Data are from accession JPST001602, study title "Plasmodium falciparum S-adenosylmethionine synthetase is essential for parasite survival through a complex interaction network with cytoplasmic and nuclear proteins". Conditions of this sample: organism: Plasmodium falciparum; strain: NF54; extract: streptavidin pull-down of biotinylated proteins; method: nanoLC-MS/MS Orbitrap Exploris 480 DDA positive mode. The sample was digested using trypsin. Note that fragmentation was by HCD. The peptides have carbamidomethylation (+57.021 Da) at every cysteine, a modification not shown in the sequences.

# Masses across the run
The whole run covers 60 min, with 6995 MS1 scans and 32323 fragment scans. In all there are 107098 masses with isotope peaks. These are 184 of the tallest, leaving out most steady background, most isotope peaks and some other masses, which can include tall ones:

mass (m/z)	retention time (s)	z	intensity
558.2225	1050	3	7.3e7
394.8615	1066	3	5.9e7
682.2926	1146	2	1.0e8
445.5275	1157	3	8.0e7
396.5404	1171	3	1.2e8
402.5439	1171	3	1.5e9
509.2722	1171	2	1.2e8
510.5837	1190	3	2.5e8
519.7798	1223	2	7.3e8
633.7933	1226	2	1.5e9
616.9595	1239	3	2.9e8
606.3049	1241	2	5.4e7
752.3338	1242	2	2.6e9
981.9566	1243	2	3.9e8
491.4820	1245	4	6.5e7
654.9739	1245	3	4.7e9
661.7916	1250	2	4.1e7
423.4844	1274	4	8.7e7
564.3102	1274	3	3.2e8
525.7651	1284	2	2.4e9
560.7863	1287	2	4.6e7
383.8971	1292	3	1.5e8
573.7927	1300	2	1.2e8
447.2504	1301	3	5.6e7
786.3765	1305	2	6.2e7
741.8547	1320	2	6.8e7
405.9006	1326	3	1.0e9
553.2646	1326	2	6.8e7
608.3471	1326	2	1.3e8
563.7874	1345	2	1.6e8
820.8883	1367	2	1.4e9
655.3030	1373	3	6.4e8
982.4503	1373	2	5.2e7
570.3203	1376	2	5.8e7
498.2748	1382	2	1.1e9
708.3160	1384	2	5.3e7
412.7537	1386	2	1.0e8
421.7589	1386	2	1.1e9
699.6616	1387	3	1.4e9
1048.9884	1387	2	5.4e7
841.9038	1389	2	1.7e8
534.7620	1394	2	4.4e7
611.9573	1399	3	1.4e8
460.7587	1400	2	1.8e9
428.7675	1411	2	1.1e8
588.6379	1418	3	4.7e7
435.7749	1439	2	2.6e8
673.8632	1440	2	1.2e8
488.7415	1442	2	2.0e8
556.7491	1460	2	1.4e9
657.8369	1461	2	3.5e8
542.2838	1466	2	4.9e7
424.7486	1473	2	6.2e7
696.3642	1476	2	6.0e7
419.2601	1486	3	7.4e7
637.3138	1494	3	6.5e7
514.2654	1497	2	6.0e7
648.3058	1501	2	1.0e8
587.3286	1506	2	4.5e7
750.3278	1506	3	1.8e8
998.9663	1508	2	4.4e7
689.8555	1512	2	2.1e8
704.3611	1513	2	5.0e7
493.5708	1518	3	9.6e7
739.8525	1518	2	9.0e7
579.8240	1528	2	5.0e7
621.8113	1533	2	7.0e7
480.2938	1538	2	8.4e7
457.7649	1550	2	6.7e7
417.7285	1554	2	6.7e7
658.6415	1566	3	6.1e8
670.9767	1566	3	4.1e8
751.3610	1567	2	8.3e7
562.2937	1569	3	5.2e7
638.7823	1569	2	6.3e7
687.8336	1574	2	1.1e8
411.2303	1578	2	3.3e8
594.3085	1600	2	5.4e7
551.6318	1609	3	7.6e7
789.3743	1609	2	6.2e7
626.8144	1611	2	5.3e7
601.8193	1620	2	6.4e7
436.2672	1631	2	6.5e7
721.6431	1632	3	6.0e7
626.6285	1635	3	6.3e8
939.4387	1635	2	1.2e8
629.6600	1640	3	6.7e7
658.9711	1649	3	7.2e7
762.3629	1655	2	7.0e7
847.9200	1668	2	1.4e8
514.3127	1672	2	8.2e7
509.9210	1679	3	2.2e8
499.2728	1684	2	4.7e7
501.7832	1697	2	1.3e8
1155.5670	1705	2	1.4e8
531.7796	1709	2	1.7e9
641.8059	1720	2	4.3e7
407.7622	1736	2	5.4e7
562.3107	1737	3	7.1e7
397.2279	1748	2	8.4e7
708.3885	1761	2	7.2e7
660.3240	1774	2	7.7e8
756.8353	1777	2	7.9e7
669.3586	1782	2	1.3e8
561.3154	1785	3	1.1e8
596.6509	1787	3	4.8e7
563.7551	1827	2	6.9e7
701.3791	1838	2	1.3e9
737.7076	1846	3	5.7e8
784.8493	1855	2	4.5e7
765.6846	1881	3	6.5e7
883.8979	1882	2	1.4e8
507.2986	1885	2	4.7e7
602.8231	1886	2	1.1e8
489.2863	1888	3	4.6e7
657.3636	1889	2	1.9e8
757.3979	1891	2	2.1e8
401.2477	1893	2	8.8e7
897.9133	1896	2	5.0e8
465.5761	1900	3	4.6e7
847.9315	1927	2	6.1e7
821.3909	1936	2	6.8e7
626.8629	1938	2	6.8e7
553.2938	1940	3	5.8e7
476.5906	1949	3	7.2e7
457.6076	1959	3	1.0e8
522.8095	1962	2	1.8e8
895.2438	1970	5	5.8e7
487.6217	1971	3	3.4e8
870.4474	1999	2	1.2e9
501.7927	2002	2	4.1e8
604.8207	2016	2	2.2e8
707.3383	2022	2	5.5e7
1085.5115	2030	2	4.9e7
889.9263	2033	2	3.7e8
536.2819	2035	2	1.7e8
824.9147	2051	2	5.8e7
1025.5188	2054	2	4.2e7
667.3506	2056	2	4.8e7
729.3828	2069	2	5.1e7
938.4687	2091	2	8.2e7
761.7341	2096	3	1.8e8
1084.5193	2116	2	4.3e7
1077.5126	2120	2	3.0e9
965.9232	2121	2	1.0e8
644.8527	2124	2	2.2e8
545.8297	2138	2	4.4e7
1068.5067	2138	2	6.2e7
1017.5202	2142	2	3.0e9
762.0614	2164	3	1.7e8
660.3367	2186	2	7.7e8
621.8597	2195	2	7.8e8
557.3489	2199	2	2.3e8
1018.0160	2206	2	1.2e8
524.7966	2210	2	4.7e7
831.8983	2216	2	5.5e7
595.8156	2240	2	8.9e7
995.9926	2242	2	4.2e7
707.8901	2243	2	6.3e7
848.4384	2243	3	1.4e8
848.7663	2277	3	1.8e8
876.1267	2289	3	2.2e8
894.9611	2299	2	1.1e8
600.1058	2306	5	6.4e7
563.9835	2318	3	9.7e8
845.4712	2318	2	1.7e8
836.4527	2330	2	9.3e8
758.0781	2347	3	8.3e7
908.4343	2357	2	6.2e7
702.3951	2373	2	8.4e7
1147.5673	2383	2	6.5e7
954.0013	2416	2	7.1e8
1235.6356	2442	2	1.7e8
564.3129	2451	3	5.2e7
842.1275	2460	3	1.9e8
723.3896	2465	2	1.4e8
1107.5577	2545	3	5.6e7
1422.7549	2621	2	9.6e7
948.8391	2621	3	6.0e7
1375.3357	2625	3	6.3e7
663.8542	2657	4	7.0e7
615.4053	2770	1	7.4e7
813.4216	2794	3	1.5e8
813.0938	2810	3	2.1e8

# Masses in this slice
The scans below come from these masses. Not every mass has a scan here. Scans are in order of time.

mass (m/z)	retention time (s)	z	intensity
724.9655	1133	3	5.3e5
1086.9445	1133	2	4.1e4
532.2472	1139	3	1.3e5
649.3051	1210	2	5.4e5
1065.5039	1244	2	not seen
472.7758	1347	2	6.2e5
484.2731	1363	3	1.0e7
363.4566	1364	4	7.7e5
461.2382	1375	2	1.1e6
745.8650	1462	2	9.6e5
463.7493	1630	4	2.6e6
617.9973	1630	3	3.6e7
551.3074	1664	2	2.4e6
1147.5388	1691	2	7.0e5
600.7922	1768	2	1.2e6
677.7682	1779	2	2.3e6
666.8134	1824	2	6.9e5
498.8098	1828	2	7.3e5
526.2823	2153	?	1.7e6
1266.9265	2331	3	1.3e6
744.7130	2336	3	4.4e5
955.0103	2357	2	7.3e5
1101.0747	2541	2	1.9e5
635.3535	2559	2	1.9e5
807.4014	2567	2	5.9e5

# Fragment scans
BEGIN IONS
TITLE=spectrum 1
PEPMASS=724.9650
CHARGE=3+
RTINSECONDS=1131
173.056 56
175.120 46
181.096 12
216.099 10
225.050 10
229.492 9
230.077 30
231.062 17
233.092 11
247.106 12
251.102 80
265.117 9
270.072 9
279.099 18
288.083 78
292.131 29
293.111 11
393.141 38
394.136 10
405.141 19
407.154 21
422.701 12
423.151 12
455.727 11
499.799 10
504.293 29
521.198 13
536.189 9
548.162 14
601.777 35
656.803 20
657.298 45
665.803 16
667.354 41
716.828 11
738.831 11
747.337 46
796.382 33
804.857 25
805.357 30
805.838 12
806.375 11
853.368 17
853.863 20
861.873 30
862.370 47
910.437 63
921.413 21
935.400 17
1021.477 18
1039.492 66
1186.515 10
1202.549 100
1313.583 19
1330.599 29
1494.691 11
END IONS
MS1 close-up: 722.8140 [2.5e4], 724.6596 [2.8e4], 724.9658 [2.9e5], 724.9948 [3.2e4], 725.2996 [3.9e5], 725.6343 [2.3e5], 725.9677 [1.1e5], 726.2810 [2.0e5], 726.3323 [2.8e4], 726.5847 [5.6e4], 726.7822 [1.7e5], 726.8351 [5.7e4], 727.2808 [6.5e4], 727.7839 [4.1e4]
Explained peaks: y9+ 1202.55 | int(YS) 251.10 | b3+ 288.08 | y8+ 1039.49 | y7+ 910.44 | b2+ 173.06 | y13++ iso1 862.37 | y1+ 175.12 | y11++ 747.34 | y10-NH3++ 657.30 | y5+ 667.35 | int(DYN) 393.14 | y9++ 601.78 | y6+ 796.38 | y13++ 861.87 | int(ND) 230.08 | y12++ iso1 805.36 | y4+ 504.29 | y10+ 1330.60 | int(YQ) 292.13 | y12++ 804.86 | int(DYQ) 407.15 | y10-H2O++ 656.80 | y13-NH3++ iso1 853.86 | y10-NH3+ 1313.58 | y8-H2O+ 1021.48 | int(DY) 279.10 | int(DD) 231.06 | y13-NH3++ 853.37 | y10++ 665.80 | b5-NH3+ 548.16 | int(NDYQ) 521.20 | int(YE) 293.11 | int(YS-H2O) 233.09 | y7++ 455.73 | y11-NH3++ 738.83 | b3-H2O+ 270.07 | int(YE-CO) 265.12
Rank 1: GDDYNDYQYENEYSNKR (0.99)

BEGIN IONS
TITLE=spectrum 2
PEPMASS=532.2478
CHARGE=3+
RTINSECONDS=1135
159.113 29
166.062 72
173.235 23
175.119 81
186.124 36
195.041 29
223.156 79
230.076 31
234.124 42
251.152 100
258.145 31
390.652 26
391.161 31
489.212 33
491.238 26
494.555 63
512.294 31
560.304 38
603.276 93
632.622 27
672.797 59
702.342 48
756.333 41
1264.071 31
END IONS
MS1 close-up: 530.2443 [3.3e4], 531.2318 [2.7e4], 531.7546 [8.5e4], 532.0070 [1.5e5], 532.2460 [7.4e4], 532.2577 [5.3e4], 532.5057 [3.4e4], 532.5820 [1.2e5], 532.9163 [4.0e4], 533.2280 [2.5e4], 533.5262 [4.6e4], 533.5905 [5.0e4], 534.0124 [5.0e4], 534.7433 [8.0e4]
Explained peaks: b2+ 251.15 | y5+ 603.28 | y1+ 175.12 | a2+ 223.16 | y12+++ 494.56 | y11++ 672.80 | y6+ 702.34 | b6+ 756.33
Rank 1: LHFDENHVESPDR (0.90)

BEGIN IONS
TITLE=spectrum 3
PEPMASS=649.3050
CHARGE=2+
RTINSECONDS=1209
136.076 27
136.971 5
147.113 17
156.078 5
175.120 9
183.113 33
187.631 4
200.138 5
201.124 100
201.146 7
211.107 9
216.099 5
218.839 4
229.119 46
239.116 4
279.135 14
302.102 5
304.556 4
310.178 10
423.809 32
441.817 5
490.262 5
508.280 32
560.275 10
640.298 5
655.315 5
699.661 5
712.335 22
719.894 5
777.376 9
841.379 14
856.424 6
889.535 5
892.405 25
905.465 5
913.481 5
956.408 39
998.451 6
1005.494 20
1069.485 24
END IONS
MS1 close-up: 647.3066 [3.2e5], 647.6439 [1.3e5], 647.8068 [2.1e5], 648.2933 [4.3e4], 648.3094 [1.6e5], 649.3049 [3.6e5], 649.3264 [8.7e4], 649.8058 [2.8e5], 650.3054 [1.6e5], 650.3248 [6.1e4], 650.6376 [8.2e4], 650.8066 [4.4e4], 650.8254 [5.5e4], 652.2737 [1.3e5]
Explained peaks: a2+ 201.12 | b2+ 229.12 | y8+ 956.41 | y4+ 508.28 | imm(Y) 136.08 | y8-CH4SO+ 892.41 | y9+ 1069.49 | y6+ 712.34 | y9-CH4SO+ 1005.49 | y1+ 147.11 | y7+ 841.38 | y2+ 310.18 | b2-H2O+ 211.11 | y7-CH4SO+ 777.38 | y4-H2O+ 490.26 | y5+ 655.32 | int(DEG) 302.10 | p-H2O++ 640.30
Rank 1: EVLDEGM(ox)PTYK (0.99)

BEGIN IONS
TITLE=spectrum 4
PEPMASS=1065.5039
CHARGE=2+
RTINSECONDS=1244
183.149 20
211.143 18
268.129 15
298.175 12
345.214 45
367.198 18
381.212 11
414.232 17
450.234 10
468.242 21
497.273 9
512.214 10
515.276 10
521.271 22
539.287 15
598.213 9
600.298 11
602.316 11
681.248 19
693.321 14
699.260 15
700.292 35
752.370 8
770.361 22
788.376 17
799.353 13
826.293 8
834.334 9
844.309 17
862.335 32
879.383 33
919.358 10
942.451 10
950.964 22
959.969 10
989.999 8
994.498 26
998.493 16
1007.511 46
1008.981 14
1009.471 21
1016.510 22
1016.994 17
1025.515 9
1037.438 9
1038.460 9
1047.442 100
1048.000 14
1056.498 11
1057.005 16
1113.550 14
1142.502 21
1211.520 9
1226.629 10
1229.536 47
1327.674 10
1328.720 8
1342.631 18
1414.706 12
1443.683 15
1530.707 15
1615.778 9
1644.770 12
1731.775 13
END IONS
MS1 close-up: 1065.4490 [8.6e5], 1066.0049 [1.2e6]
Explained peaks: y11+ 1229.54 | y3+ 345.21 | y6+ 700.29 | b8-H2O+ 770.36 | p-H3PO4++ 1016.51 | b5-H2O+ 468.24 | y10+ 1142.50 | a2+ 183.15 | y12+ 1342.63 | b2+ 211.14 | b8+ 788.38 | y4-H3PO4+ 414.23 | p-NH3++ 1057.01 | y14+ 1530.71 | y13+ 1443.68 | y7+ 799.35 | y16+ 1731.78 | b3+ 298.18 | y15+ 1644.77 | y6-H3PO4+ 602.32 | b4-H2O+ 381.21 | b6+ 600.30 | p-H2O++ 1056.50 | y19-H3PO4++ 959.97 | y5-H3PO4+ 515.28 | y4+ 512.21 | y11-H2O+ 1211.52 | y9-NH3+ 1038.46
Rank 1: IPSTSNSTLSSQQVSTS(ph)PTK (0.99)

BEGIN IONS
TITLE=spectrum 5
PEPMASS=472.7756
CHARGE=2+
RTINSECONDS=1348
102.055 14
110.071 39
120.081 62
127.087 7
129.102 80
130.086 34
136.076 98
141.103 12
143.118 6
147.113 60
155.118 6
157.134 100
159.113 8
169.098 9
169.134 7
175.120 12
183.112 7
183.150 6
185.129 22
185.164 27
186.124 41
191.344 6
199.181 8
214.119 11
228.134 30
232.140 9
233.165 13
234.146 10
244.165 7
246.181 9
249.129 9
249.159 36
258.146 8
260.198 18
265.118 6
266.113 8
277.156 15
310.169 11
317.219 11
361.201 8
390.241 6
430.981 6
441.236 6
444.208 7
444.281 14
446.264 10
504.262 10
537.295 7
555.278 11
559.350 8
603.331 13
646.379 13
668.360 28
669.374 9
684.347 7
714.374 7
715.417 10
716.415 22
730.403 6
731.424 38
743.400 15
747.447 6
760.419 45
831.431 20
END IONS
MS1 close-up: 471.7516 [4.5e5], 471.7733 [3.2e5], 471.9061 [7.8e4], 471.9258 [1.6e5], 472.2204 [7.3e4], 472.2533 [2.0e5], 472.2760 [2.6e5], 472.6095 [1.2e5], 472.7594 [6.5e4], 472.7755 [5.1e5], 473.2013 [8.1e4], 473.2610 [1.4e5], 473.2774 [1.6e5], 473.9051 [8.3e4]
Explained peaks: a2+ 157.13 | y1-H2O+ 129.10 | y1+ 147.11 | y7+ 760.42 | y1-NH3+ 130.09 | b2+ 185.13 | y7-NH3+ 743.40 | imm(E) 102.06 | y6+ 646.38 | y3+ 317.22 | y4+ 446.26 | y2+ 246.18 | y5+ 559.35 | int(NSLE) 444.21
Rank 1: ALNSLEAVK (0.99)

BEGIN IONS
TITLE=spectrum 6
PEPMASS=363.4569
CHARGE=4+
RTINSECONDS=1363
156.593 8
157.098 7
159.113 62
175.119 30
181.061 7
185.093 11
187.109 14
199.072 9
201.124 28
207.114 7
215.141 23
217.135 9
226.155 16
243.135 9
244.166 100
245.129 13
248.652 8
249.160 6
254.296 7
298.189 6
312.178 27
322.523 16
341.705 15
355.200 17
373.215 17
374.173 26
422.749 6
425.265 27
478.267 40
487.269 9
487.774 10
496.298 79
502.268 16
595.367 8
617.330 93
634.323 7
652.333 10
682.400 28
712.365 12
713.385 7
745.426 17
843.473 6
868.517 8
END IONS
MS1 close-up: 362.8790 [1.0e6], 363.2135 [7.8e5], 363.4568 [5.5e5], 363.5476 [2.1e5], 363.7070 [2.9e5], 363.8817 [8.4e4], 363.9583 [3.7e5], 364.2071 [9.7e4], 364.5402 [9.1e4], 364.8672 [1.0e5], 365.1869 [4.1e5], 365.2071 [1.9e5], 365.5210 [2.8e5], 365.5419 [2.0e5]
Explained peaks: y4+ 496.30 | b9++ 478.27 | y1+ 175.12 | y6+ 682.40 | y2+ 312.18 | y3+ 425.27 | y9+++ 322.52 | y6++ 341.71 | b6-H2O+ 652.33 | y8+ 868.52 | y5+ 595.37 | y4++ 248.65 | y2++ 156.59 | y5++ 298.19
Rank 1: EDLKPSVSVALHR (0.99)

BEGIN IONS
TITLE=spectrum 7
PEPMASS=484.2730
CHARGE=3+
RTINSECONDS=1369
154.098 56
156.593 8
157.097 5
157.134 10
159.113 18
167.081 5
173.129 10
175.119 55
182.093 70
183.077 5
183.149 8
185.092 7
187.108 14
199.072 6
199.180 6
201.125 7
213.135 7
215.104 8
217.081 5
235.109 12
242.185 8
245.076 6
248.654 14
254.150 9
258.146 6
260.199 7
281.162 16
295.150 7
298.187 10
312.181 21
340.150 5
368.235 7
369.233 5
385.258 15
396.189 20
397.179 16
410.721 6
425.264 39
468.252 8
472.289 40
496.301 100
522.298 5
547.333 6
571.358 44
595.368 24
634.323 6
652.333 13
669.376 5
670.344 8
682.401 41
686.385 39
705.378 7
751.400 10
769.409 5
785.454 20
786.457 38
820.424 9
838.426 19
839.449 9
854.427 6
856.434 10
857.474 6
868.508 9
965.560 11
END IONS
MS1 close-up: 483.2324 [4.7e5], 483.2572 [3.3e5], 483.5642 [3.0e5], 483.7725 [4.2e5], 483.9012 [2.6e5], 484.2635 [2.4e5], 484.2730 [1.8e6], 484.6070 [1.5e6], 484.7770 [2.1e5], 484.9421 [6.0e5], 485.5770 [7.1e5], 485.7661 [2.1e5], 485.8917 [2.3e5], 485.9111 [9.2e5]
The same neutral mass as scan 6, in a different charge state and at about the same time. Recurring here: that scan's y2++, y3+, y4+, y4++, y5+, y5++, y6+ and y8+.
Explained peaks: y4+ 496.30 | y1+ 175.12 | y6+ 682.40 | y3+ 425.26 | y5+ 595.37 | y2+ 312.18 | b8-H2O+ 838.43 | int(SV-CO) 159.11 | y4++ 248.65 | int(SV) 187.11 | b6-H2O+ 652.33 | y9+ 965.56 | b7-H2O+ 751.40 | b8+ 856.43 | y5++ 298.19 | y8+ 868.51 | b4-H2O+ 468.25 | int(LK) 242.19 | y2++ 156.59 | b6+ 670.34 | y3++ 213.14 | y2-NH3+ 295.15 | int(PS) 185.09 | int(SVA) 258.15 | y10++ 547.33 | b2+ 245.08 | b7+ 769.41 | int(PS-CO) 157.10 | int(PS-H2O) 167.08 | a2+ 217.08 | b3-H2O+ 340.15
Rank 1: EDLKPSVSVALHR (0.99)

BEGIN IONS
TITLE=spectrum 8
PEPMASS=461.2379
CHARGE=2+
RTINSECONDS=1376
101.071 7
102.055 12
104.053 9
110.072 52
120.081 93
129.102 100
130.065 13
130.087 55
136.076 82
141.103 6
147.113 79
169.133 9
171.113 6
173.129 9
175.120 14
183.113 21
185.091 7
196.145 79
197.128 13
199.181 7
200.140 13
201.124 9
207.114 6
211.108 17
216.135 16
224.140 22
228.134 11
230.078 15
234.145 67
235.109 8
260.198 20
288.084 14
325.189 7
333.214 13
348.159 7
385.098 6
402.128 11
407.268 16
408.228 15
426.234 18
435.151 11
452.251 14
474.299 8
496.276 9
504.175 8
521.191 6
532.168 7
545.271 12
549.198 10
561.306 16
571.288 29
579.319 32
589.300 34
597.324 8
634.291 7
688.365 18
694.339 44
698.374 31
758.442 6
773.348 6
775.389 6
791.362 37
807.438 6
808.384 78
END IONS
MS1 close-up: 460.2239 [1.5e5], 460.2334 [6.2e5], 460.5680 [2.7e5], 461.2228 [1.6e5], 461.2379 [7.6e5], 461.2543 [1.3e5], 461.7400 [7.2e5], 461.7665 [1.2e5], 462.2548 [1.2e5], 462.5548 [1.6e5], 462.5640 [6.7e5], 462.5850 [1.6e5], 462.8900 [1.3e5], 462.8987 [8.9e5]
Explained peaks: y1-H2O+ 129.10 | imm(F) 120.08 | y1+ 147.11 | y7+ 808.38 | y1-NH3+ 130.09 | y6+ 694.34 | y7-NH3+ 791.36 | y5+ 579.32 | y2+ 260.20 | b2-NH3+ 211.11 | y5-H2O+ 561.31 | y3+ 407.27 | int(DGD) 288.08 | a2+ 200.14 | int(NDGD) 402.13 | b2+ 228.13 | int(DGDF) 435.15
Rank 1: INDGDFIK (0.99)

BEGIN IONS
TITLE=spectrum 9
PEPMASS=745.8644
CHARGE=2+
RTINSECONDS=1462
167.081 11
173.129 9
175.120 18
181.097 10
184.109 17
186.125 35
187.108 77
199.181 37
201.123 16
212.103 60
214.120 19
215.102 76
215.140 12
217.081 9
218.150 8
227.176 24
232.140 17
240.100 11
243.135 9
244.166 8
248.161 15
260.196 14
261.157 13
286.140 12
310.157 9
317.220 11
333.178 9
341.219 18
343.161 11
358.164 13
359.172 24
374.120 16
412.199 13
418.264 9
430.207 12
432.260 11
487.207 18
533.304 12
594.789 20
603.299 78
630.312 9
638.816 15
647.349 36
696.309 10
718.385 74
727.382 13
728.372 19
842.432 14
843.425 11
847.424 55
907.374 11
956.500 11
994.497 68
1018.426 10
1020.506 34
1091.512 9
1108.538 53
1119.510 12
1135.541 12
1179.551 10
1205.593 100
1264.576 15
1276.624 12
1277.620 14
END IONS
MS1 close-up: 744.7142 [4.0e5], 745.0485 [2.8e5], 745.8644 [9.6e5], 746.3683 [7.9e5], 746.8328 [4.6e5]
Explained peaks: y11+ 1205.59 | y11++ 603.30 | a2+ 187.11 | b2+ 215.10 | y7+ 718.39 | y9+ 994.50 | int(PN) 212.10 | y8+ 847.42 | y10+ 1108.54 | y6+ 647.35 | int(PNF) 359.17 | y11-NH3++ 594.79 | y1+ 175.12 | y2+ 232.14 | int(PN-CO) 184.11 | int(TV) 201.12 | y12++ 638.82 | y12+ iso1 1277.62 | y12+ 1276.62 | y5+ 533.30 | b3+ 286.14 | int(APNF) 430.21 | y4+ 432.26 | y10-NH3+ 1091.51 | int(TV-CO) 173.13
Rank 1: DVAPNFEANTTVGR (0.99)

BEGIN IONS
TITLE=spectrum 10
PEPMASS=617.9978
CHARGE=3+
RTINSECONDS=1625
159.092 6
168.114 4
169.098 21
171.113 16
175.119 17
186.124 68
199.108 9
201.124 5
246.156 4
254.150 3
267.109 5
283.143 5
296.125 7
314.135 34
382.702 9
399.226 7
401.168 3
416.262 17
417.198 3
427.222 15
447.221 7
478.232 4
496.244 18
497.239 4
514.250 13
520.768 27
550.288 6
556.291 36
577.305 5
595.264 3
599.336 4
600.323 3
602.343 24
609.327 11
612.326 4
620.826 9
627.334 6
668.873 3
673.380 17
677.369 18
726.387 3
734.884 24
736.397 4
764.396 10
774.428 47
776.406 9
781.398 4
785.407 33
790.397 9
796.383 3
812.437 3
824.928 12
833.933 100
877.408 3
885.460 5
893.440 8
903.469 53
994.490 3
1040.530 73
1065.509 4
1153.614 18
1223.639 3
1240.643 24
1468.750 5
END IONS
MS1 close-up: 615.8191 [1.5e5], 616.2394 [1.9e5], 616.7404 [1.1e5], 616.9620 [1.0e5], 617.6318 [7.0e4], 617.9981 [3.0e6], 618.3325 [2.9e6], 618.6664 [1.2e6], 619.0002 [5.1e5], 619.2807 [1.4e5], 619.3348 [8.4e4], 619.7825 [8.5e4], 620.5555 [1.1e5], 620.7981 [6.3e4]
Explained peaks: y15++ 833.93 | y9+ 1040.53 | b2+ 186.12 | y8+ 903.47 | y7+ 774.43 | y15+++ 556.29 | int(PTD) 314.14 | y14++ 785.41 | y9++ 520.77 | y5+ 602.34 | y11+ 1240.64 | y13++ 734.88 | b2-NH3+ 169.10 | y12++ 677.37 | y10+ 1153.61 | y6+ 673.38 | y4+ 416.26 | y1+ 175.12 | int(GL) 171.11 | int(PTDL) 427.22 | int(PTDLS) 514.25 | y15-H2O++ 824.93 | y11++ 620.83 | int(PT) 199.11 | y14-H2O++ 776.41 | int(PTD-H2O) 296.13 | int(PTDLSI) 627.33 | imm(W) 159.09 | int(HE) 267.11 | y8-H2O+ 885.46 | int(LS) 201.12 | y10++ 577.31 | y13+ 1468.75 | y2+ 246.16 | b2-H2O+ 168.11 | int(TDLS) 417.20
Rank 1: GKPTDLSIHETAWGLAR (0.99)

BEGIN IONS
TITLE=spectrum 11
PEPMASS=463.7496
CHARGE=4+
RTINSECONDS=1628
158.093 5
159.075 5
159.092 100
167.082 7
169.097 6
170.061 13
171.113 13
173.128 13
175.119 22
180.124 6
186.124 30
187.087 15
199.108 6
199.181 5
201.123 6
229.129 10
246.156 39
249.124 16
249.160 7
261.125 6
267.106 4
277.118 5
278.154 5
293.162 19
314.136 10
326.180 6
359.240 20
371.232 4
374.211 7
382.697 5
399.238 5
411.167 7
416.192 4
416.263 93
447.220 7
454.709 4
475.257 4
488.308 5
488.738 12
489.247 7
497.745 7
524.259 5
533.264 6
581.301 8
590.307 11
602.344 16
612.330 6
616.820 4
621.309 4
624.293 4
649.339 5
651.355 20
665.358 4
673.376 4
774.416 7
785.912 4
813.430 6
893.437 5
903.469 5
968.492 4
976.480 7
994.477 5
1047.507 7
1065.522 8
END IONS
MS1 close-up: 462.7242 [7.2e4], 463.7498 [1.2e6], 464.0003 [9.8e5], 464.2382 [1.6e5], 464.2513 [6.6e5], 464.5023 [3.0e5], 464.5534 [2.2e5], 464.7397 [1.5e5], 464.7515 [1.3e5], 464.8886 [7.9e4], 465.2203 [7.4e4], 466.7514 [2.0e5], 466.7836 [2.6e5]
The same neutral mass as scan 10, at another charge and at about the same time. The peaks in common include that scan's b2+, y1+, y2+, y4+, y5+, y6+, y7+ and y8+.
Explained peaks: imm(W) 159.09 | y4+ 416.26 | y2+ 246.16 | b2+ 186.12 | y1+ 175.12 | y3+ 359.24 | y5-NH3++ 293.16 | y5+ 602.34 | int(GL) 171.11 | int(LS-CO) 173.13 | b11++ 590.31 | int(PTD) 314.14 | y2-NH3+ 229.13 | b11-H2O++ 581.30 | y7+ 774.42 | b2-NH3+ 169.10 | int(PT) 199.11 | int(LS) 201.12 | b6+ 612.33 | y3++ 180.12 | y1-NH3+ 158.09 | y8+ 903.47 | y4-NH3+ 399.24 | b12-H2O++ 616.82 | y6+ 673.38 | b9++ 475.26 | int(TAWG) 416.19
Rank 1: GKPTDLSIHETAWGLAR (0.99)

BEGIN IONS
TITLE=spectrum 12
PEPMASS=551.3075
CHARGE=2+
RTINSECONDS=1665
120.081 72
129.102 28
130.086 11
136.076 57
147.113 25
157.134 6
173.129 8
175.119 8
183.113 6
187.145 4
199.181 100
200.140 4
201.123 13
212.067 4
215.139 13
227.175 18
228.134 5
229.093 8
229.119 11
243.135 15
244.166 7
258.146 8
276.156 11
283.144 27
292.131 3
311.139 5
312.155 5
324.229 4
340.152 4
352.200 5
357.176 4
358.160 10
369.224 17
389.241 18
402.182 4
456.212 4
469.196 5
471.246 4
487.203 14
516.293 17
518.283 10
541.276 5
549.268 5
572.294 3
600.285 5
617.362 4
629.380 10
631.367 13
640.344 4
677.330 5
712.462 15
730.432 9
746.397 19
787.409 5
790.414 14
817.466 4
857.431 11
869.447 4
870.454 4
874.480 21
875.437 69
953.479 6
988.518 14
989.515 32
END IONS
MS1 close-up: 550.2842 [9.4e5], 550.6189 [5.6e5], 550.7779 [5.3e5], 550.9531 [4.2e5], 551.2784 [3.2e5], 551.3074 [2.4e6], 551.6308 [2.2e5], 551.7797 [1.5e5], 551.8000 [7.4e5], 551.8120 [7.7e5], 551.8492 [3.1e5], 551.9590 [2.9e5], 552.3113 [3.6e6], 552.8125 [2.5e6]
Explained peaks: a2+ 199.18 | y7+ 875.44 | y1-H2O+ 129.10 | y1+ 147.11 | y6+ 746.40 | b2+ 227.18 | y3+ 389.24 | y8+ 988.52 | int(EDIE) 487.20 | y5+ 631.37 | y1-NH3+ 130.09 | y7-H2O+ 857.43 | y2+ 276.16 | y4+ 518.28 | int(IED) 358.16 | y2-H2O+ 258.15 | b4+ 471.25 | int(IED-H2O) 340.15
Rank 1: LIEDIELEK (0.99)
Probably co-isolated: IDGSTIFPPR, charge 2, m/z 551.80; its peaks: y1+ 175.12 | b2+ 229.12 | y3+ 369.22 | y4+ 516.29 | y5+ 629.38 | y8+ 874.48

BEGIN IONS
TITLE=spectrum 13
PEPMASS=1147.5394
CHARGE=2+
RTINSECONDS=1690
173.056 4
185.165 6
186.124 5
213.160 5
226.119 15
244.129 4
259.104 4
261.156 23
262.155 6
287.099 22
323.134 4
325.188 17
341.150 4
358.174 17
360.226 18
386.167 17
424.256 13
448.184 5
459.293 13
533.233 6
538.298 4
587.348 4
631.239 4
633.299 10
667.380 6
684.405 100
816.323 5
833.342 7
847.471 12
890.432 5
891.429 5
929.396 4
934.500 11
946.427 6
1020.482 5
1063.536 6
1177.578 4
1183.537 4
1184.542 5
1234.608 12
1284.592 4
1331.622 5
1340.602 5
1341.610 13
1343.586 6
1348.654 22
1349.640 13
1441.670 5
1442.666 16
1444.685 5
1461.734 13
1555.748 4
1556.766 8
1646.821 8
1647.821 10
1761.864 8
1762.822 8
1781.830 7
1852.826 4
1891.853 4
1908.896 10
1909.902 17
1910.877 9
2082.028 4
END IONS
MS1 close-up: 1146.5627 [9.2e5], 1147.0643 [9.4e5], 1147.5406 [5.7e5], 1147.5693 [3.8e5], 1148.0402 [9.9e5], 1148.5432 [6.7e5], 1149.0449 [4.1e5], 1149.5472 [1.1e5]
Explained peaks: y6+ 684.41 | y2+ 261.16 | y12+ 1348.65 | b3+ 287.10 | y3+ 360.23 | b4+ 386.17 | int(PQV) 325.19 | y17+ iso1 1909.90 | a4+ 358.17 | int(PQ) 226.12 | int(PQVV) 424.26 | y4+ 459.29 | y13+ 1461.73 | y11+ 1234.61 | y7+ 847.47 | y8+ 934.50 | y15+ iso1 1647.82 | y17+ 1908.90 | y15+ 1646.82 | y16+ 1761.86 | b8+ 833.34 | b9+ 946.43 | y9+ 1063.54 | y6-NH3+ 667.38 | b5+ 533.23 | b8-NH3+ 816.32 | y12-NH3+ 1331.62 | int(FDGQ) 448.18 | int(PQVVN) 538.30 | a3+ 259.10 | b9-NH3+ 929.40 | y5+ 587.35 | b2+ 173.06 | y10+ 1177.58 | y2-NH3+ 244.13 | b6-NH3+ 631.24
Rank 1: GDNVFDGQINGNESYPQVVNK (0.99)

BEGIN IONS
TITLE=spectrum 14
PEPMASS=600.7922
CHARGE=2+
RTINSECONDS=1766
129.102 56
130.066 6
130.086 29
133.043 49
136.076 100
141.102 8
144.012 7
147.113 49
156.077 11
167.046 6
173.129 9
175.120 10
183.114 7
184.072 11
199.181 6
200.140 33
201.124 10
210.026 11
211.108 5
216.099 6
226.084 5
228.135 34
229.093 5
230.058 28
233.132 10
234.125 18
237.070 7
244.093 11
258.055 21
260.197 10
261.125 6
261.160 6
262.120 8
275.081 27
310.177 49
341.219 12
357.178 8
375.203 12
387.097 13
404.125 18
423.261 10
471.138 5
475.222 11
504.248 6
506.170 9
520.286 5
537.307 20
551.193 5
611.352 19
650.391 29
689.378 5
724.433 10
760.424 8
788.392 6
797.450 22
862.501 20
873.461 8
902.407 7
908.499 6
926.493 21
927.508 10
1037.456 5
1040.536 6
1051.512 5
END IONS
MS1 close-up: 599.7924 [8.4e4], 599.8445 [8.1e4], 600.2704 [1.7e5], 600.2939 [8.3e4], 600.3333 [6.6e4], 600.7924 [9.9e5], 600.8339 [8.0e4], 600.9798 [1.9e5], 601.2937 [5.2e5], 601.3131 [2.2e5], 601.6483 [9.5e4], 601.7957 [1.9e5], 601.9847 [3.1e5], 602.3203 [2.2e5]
Explained peaks: imm(Y) 136.08 | y1-H2O+ 129.10 | y1+ 147.11 | y2+ 310.18 | a1+ 133.04 | int(LN) 228.14 | int(LN-CO) 200.14 | y5+ 650.39 | y1-NH3+ 130.09 | b2+ 275.08 | y6+ 797.45 | y7+ 926.49 | b2-NH3+ 258.06 | y4+ 537.31 | b3+ 404.13 | b3-NH3+ 387.10 | int(LNI) 341.22 | int(FLN) 375.20 | int(NE) 244.09 | y3+ 423.26 | int(NE-CO) 216.10 | y7-H2O+ 908.50 | y8+ 1040.54 | int(NEFL) 504.25 | int(FL) 261.16 | b4+ 551.19 | int(NE-H2O) 226.08
Rank 1: CNEFLNIYK (0.99)

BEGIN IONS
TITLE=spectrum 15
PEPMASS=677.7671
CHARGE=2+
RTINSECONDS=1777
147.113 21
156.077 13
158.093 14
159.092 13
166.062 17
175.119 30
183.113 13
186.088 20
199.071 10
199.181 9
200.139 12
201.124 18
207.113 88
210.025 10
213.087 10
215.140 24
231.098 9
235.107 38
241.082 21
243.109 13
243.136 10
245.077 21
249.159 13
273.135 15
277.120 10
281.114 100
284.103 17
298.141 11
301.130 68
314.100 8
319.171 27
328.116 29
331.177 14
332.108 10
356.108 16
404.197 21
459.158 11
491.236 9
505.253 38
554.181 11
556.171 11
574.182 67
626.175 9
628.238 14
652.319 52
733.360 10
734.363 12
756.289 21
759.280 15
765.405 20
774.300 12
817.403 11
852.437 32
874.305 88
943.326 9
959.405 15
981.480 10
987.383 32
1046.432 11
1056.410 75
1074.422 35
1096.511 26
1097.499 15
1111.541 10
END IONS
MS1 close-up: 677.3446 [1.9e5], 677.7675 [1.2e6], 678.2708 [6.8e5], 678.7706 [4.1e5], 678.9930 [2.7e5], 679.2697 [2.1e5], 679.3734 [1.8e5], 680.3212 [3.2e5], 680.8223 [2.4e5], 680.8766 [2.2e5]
Explained peaks: y2+ 281.11 | b7+ 874.31 | b9-H2O+ 1056.41 | b2+ 301.13 | int(PDDMD) 574.18 | b9+ 1074.42 | b8+ 987.38 | int(PDD) 328.12 | a2+ 273.14 | b6+ 759.28 | b5+ 628.24 | a9+ 1046.43 | int(PDDM) 459.16
Rank 1: YHPDDMDLSFD (0.99)

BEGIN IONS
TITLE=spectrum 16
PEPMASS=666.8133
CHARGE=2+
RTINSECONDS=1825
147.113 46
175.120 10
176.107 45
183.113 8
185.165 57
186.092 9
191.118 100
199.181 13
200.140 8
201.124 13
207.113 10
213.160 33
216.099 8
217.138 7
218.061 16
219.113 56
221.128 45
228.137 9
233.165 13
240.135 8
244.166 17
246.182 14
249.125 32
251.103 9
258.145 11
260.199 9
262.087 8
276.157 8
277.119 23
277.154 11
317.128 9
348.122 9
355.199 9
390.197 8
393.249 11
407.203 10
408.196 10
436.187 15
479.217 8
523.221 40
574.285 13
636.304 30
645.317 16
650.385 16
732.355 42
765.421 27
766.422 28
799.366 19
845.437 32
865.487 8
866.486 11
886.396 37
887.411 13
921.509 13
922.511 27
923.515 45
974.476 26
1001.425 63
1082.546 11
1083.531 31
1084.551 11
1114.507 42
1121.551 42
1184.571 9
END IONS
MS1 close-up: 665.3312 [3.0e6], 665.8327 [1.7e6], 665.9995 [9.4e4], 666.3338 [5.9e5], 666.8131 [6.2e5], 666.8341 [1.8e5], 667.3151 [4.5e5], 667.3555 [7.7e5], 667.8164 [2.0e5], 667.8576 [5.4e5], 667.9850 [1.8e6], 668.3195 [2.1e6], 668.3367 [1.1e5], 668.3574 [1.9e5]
Explained peaks: a2+ 191.12 | y8+ 1001.43 | b2+ 219.11 | y1+ 147.11 | y9+ 1114.51 | y4+ 523.22 | y7+ 886.40 | y5+ 636.30 | y6+ 799.37 | y3+ 436.19 | y2-H2O+ 258.15 | int(LDSY) 479.22 | y2+ 276.16
Rank 1: AFLDSYLSCEK (0.99)
Probably co-isolated: LVFELSASDQPK, charge 2, m/z 667.36; its peaks: b2+ 213.16 | y2+ 244.17 | y5+ 574.29 | y6+ 645.32 | y7+ 732.36 | y8+ 845.44 | y9+ 974.48 | y10+ 1121.55

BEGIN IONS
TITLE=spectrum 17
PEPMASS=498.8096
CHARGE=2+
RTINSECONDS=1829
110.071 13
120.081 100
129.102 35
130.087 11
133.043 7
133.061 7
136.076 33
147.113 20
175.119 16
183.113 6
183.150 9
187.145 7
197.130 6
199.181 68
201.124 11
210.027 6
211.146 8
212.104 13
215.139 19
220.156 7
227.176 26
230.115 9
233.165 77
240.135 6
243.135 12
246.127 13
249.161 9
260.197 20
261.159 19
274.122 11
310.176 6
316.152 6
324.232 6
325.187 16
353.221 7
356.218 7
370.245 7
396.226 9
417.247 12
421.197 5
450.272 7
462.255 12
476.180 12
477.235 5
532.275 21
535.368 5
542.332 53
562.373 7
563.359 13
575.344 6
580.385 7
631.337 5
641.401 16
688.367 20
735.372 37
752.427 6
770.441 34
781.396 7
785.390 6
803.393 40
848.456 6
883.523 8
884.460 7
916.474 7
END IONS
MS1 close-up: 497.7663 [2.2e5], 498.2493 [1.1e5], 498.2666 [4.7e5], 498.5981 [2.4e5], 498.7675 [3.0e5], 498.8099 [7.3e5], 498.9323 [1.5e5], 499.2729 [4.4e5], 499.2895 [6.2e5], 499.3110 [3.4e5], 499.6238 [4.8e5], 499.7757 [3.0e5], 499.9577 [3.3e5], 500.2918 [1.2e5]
Explained peaks: a2+ 199.18 | y5+ 542.33 | y1-H2O+ 129.10 | y7+ 770.44 | b2+ 227.18 | y1+ 147.11 | y6+ 641.40 | int(PNL) 325.19 | y1-NH3+ 130.09 | y2-NH3+ 201.12 | int(PNLA) 396.23 | y8+ 883.52 | b3+ 356.22 | y7-H2O+ 752.43
Rank 1: LLEVPNLAK (0.99)

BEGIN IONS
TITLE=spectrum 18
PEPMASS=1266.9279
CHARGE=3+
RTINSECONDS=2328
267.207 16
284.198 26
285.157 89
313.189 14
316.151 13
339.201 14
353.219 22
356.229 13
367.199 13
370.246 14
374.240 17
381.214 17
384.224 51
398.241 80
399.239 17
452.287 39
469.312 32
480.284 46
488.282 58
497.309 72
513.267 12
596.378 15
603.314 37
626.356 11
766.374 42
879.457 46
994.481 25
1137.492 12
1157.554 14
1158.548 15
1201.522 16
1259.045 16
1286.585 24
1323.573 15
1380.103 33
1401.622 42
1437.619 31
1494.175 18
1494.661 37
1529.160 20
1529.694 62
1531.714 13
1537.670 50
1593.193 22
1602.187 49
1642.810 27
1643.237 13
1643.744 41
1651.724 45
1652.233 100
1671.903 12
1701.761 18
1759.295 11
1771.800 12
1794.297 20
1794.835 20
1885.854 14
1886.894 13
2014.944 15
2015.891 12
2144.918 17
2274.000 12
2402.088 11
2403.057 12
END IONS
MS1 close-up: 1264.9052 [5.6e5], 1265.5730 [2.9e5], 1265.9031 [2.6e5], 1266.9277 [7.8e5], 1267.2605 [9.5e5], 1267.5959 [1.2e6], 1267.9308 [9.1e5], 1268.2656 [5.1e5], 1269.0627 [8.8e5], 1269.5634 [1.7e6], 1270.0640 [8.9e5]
Explained peaks: y27++ iso1 1652.23 | int(VAN) 285.16 | b4+ 398.24 | b5+ 497.31 | y12+ 1529.69 | y4+ 488.28 | int(VANV) 384.22 | y25++ 1537.67 | y26++ 1602.19 | y7+ 879.46 | b5-NH3+ 480.28 | y27++ 1651.72 | y11+ 1401.62 | y6+ 766.37 | y27-NH3++ iso1 1643.74 | y5+ 603.31 | y22++ 1380.10 | a5+ 469.31 | y23++ 1437.62 | y13+ 1642.81 | b3+ 284.20 | y8+ 994.48 | y10+ 1286.59 | y26-H2O++ 1593.19 | y25-NH3++ 1529.16 | y24++ 1494.18 | b4-NH3+ 381.21 | y3+ 374.24 | y19++ 1201.52 | y20++ 1259.05 | y9+ iso1 1158.55 | y21++ 1323.57 | y16+ 2014.94 | b6+ 596.38 | int(NVV) 313.19 | y15+ 1885.85 | a4+ 370.25 | y9+ 1157.55 | y3-H2O+ 356.23 | y27-NH3++ 1643.24 | int(VES) 316.15 | y19+ 2402.09
Rank 1: LVANVVESLDLEDEEEENEIKDEYDLYDNNLK (0.99)

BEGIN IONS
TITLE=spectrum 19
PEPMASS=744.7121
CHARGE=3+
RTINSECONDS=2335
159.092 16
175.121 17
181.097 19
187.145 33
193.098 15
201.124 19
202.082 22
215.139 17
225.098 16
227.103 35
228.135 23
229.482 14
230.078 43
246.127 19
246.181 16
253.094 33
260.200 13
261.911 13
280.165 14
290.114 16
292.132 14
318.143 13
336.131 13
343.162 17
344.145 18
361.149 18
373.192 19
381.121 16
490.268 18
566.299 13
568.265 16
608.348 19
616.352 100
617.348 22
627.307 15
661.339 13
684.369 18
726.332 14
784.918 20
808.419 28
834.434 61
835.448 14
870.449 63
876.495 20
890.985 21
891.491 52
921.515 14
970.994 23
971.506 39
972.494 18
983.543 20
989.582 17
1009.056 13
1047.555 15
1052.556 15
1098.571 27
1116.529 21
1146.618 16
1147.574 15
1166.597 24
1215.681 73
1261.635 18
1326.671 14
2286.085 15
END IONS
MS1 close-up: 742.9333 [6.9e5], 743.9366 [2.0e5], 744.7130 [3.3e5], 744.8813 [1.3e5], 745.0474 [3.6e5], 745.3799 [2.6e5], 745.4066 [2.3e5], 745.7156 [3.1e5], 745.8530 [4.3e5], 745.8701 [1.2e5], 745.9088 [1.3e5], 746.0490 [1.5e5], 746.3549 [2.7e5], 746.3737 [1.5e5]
Explained peaks: y5+ 616.35 | y10+ 1215.68 | y14++ 834.43 | y16++ 970.99 | y15++ 890.99 | y13++ 784.92 | y7+ 876.50 | int(CLV) 373.19 | y10++ 608.35 | y8+ 989.58 | int(GYC) 381.12 | y2+ 246.18 | b3+ 292.13
Rank 1: AGYCLVESHPEIFIPLCVK (0.99)

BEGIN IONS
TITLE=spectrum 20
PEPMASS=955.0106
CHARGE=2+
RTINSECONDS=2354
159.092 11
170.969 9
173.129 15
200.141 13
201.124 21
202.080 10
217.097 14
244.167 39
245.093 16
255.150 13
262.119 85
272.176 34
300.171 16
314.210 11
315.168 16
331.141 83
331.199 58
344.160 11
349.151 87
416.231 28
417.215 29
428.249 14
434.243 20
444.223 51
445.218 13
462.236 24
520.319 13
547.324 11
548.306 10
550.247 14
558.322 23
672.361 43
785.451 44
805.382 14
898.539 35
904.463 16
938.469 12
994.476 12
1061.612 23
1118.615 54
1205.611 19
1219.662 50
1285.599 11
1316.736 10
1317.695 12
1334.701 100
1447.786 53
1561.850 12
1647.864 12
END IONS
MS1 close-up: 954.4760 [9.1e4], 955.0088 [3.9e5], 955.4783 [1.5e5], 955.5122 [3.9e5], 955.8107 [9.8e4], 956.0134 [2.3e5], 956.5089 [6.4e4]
Explained peaks: y12+ 1334.70 | b3+ 349.15 | b2+ 262.12 | b3-H2O+ 331.14 | y3+ 331.20 | y10+ 1118.62 | y13+ 1447.79 | b4-H2O+ 444.22 | y11+ 1219.66 | y7+ 785.45 | y6+ 672.36 | y2+ 244.17 | y8+ 898.54 | b4+ 462.24 | y5+ 558.32 | y9+ 1061.61 | int(SL) 201.12 | a4+ 434.24 | int(NSL) 315.17 | b2-NH3+ 245.09 | int(SL-CO) 173.13 | int(NSLI) 428.25 | y12-NH3+ 1317.70 | int(SLI) 314.21
Rank 1: FNSLIDTGYLINNISPK (0.99)

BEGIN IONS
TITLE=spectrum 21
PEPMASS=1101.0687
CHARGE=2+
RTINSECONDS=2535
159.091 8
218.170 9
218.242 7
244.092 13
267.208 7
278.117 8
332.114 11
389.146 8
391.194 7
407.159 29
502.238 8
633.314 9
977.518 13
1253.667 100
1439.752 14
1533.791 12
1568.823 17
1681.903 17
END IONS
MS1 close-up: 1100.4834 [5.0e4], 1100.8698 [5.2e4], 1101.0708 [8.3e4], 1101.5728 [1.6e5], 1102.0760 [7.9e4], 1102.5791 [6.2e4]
Explained peaks: y10+ 1253.67 | b3+ 407.16 | y14+ 1681.90 | y13+ 1568.82 | y12+ 1439.75 | b2+ 244.09 | b5+ 633.31 | b4-H2O+ 502.24 | b3-H2O+ 389.15 | int(NYL) 391.19
Rank 1: ENYLIESVPAIQYPYVFR (0.90)

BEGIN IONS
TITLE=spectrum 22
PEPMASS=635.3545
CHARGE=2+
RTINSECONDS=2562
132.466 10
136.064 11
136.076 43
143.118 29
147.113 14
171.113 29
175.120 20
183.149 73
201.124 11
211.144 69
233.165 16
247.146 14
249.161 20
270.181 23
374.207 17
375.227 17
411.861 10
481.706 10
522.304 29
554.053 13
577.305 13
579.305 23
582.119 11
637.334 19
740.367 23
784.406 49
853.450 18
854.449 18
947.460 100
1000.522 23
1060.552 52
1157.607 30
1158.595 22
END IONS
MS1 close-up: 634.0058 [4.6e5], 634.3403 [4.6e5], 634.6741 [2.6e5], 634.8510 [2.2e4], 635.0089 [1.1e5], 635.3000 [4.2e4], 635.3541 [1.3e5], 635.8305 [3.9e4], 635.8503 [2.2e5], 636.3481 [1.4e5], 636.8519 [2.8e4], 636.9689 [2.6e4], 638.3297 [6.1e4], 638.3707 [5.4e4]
Explained peaks: imm(Y) 136.08 | a2+ 143.12 | b2+ 171.11 | y8+ 1000.52 | b3+ 270.18 | y6+ 740.37 | y7+ iso1 854.45 | y7+ 853.45 | y3+ 375.23 | y1+ 147.11 | y5+ 577.31
Rank 1: GLVFLYAMIDK (0.90)

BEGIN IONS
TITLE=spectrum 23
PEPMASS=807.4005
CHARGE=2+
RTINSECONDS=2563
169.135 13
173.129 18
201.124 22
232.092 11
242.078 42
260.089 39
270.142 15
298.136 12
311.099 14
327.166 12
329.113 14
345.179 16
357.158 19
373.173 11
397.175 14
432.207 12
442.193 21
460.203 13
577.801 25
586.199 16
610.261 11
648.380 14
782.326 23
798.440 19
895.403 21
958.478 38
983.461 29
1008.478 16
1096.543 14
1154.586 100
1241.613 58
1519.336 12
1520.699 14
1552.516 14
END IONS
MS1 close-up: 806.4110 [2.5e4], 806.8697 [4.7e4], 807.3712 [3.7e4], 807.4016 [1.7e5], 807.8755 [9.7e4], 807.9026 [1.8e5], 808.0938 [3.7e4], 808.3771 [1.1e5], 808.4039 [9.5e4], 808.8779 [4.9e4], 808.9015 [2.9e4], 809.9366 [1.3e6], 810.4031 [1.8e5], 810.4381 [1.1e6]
Explained peaks: y9+ 1154.59 | y10+ 1241.61 | b3-H2O+ 242.08 | b3+ 260.09 | y7+ 958.48 | y9++ 577.80 | int(SL) 201.12 | b5-H2O+ 442.19 | y6+ 798.44 | int(PVC) 357.16 | int(SL-CO) 173.13 | a4+ 345.18 | int(CFYD) 586.20 | b5+ 460.20 | a5+ 432.21 | a3+ 232.09 | b4+ 373.17
Rank 1: N(deam)GSLSPVCFYDLIK (0.85)

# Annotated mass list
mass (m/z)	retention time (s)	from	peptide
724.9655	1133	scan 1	GDDYNDYQYENEYSNKR
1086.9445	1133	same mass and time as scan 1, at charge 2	GDDYNDYQYENEYSNKR
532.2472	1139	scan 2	LHFDENHVESPDR
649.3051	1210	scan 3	EVLDEGM(ox)PTYK
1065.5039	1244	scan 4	IPSTSNSTLSSQQVSTS(ph)PTK
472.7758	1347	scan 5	ALNSLEAVK
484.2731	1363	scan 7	EDLKPSVSVALHR
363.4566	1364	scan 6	EDLKPSVSVALHR
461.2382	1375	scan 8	INDGDFIK
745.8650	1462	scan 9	DVAPNFEANTTVGR
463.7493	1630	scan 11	GKPTDLSIHETAWGLAR
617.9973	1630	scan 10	GKPTDLSIHETAWGLAR
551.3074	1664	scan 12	LIEDIELEK
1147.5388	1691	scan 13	GDNVFDGQINGNESYPQVVNK
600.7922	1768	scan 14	CNEFLNIYK
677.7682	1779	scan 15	YHPDDMDLSFD
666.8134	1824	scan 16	AFLDSYLSCEK
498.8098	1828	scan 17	LLEVPNLAK
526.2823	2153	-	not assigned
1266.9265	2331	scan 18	LVANVVESLDLEDEEEENEIKDEYDLYDNNLK
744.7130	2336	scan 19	AGYCLVESHPEIFIPLCVK
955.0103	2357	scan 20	FNSLIDTGYLINNISPK
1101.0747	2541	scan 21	ENYLIESVPAIQYPYVFR
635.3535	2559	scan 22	GLVFLYAMIDK
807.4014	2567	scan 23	N(deam)GSLSPVCFYDLIK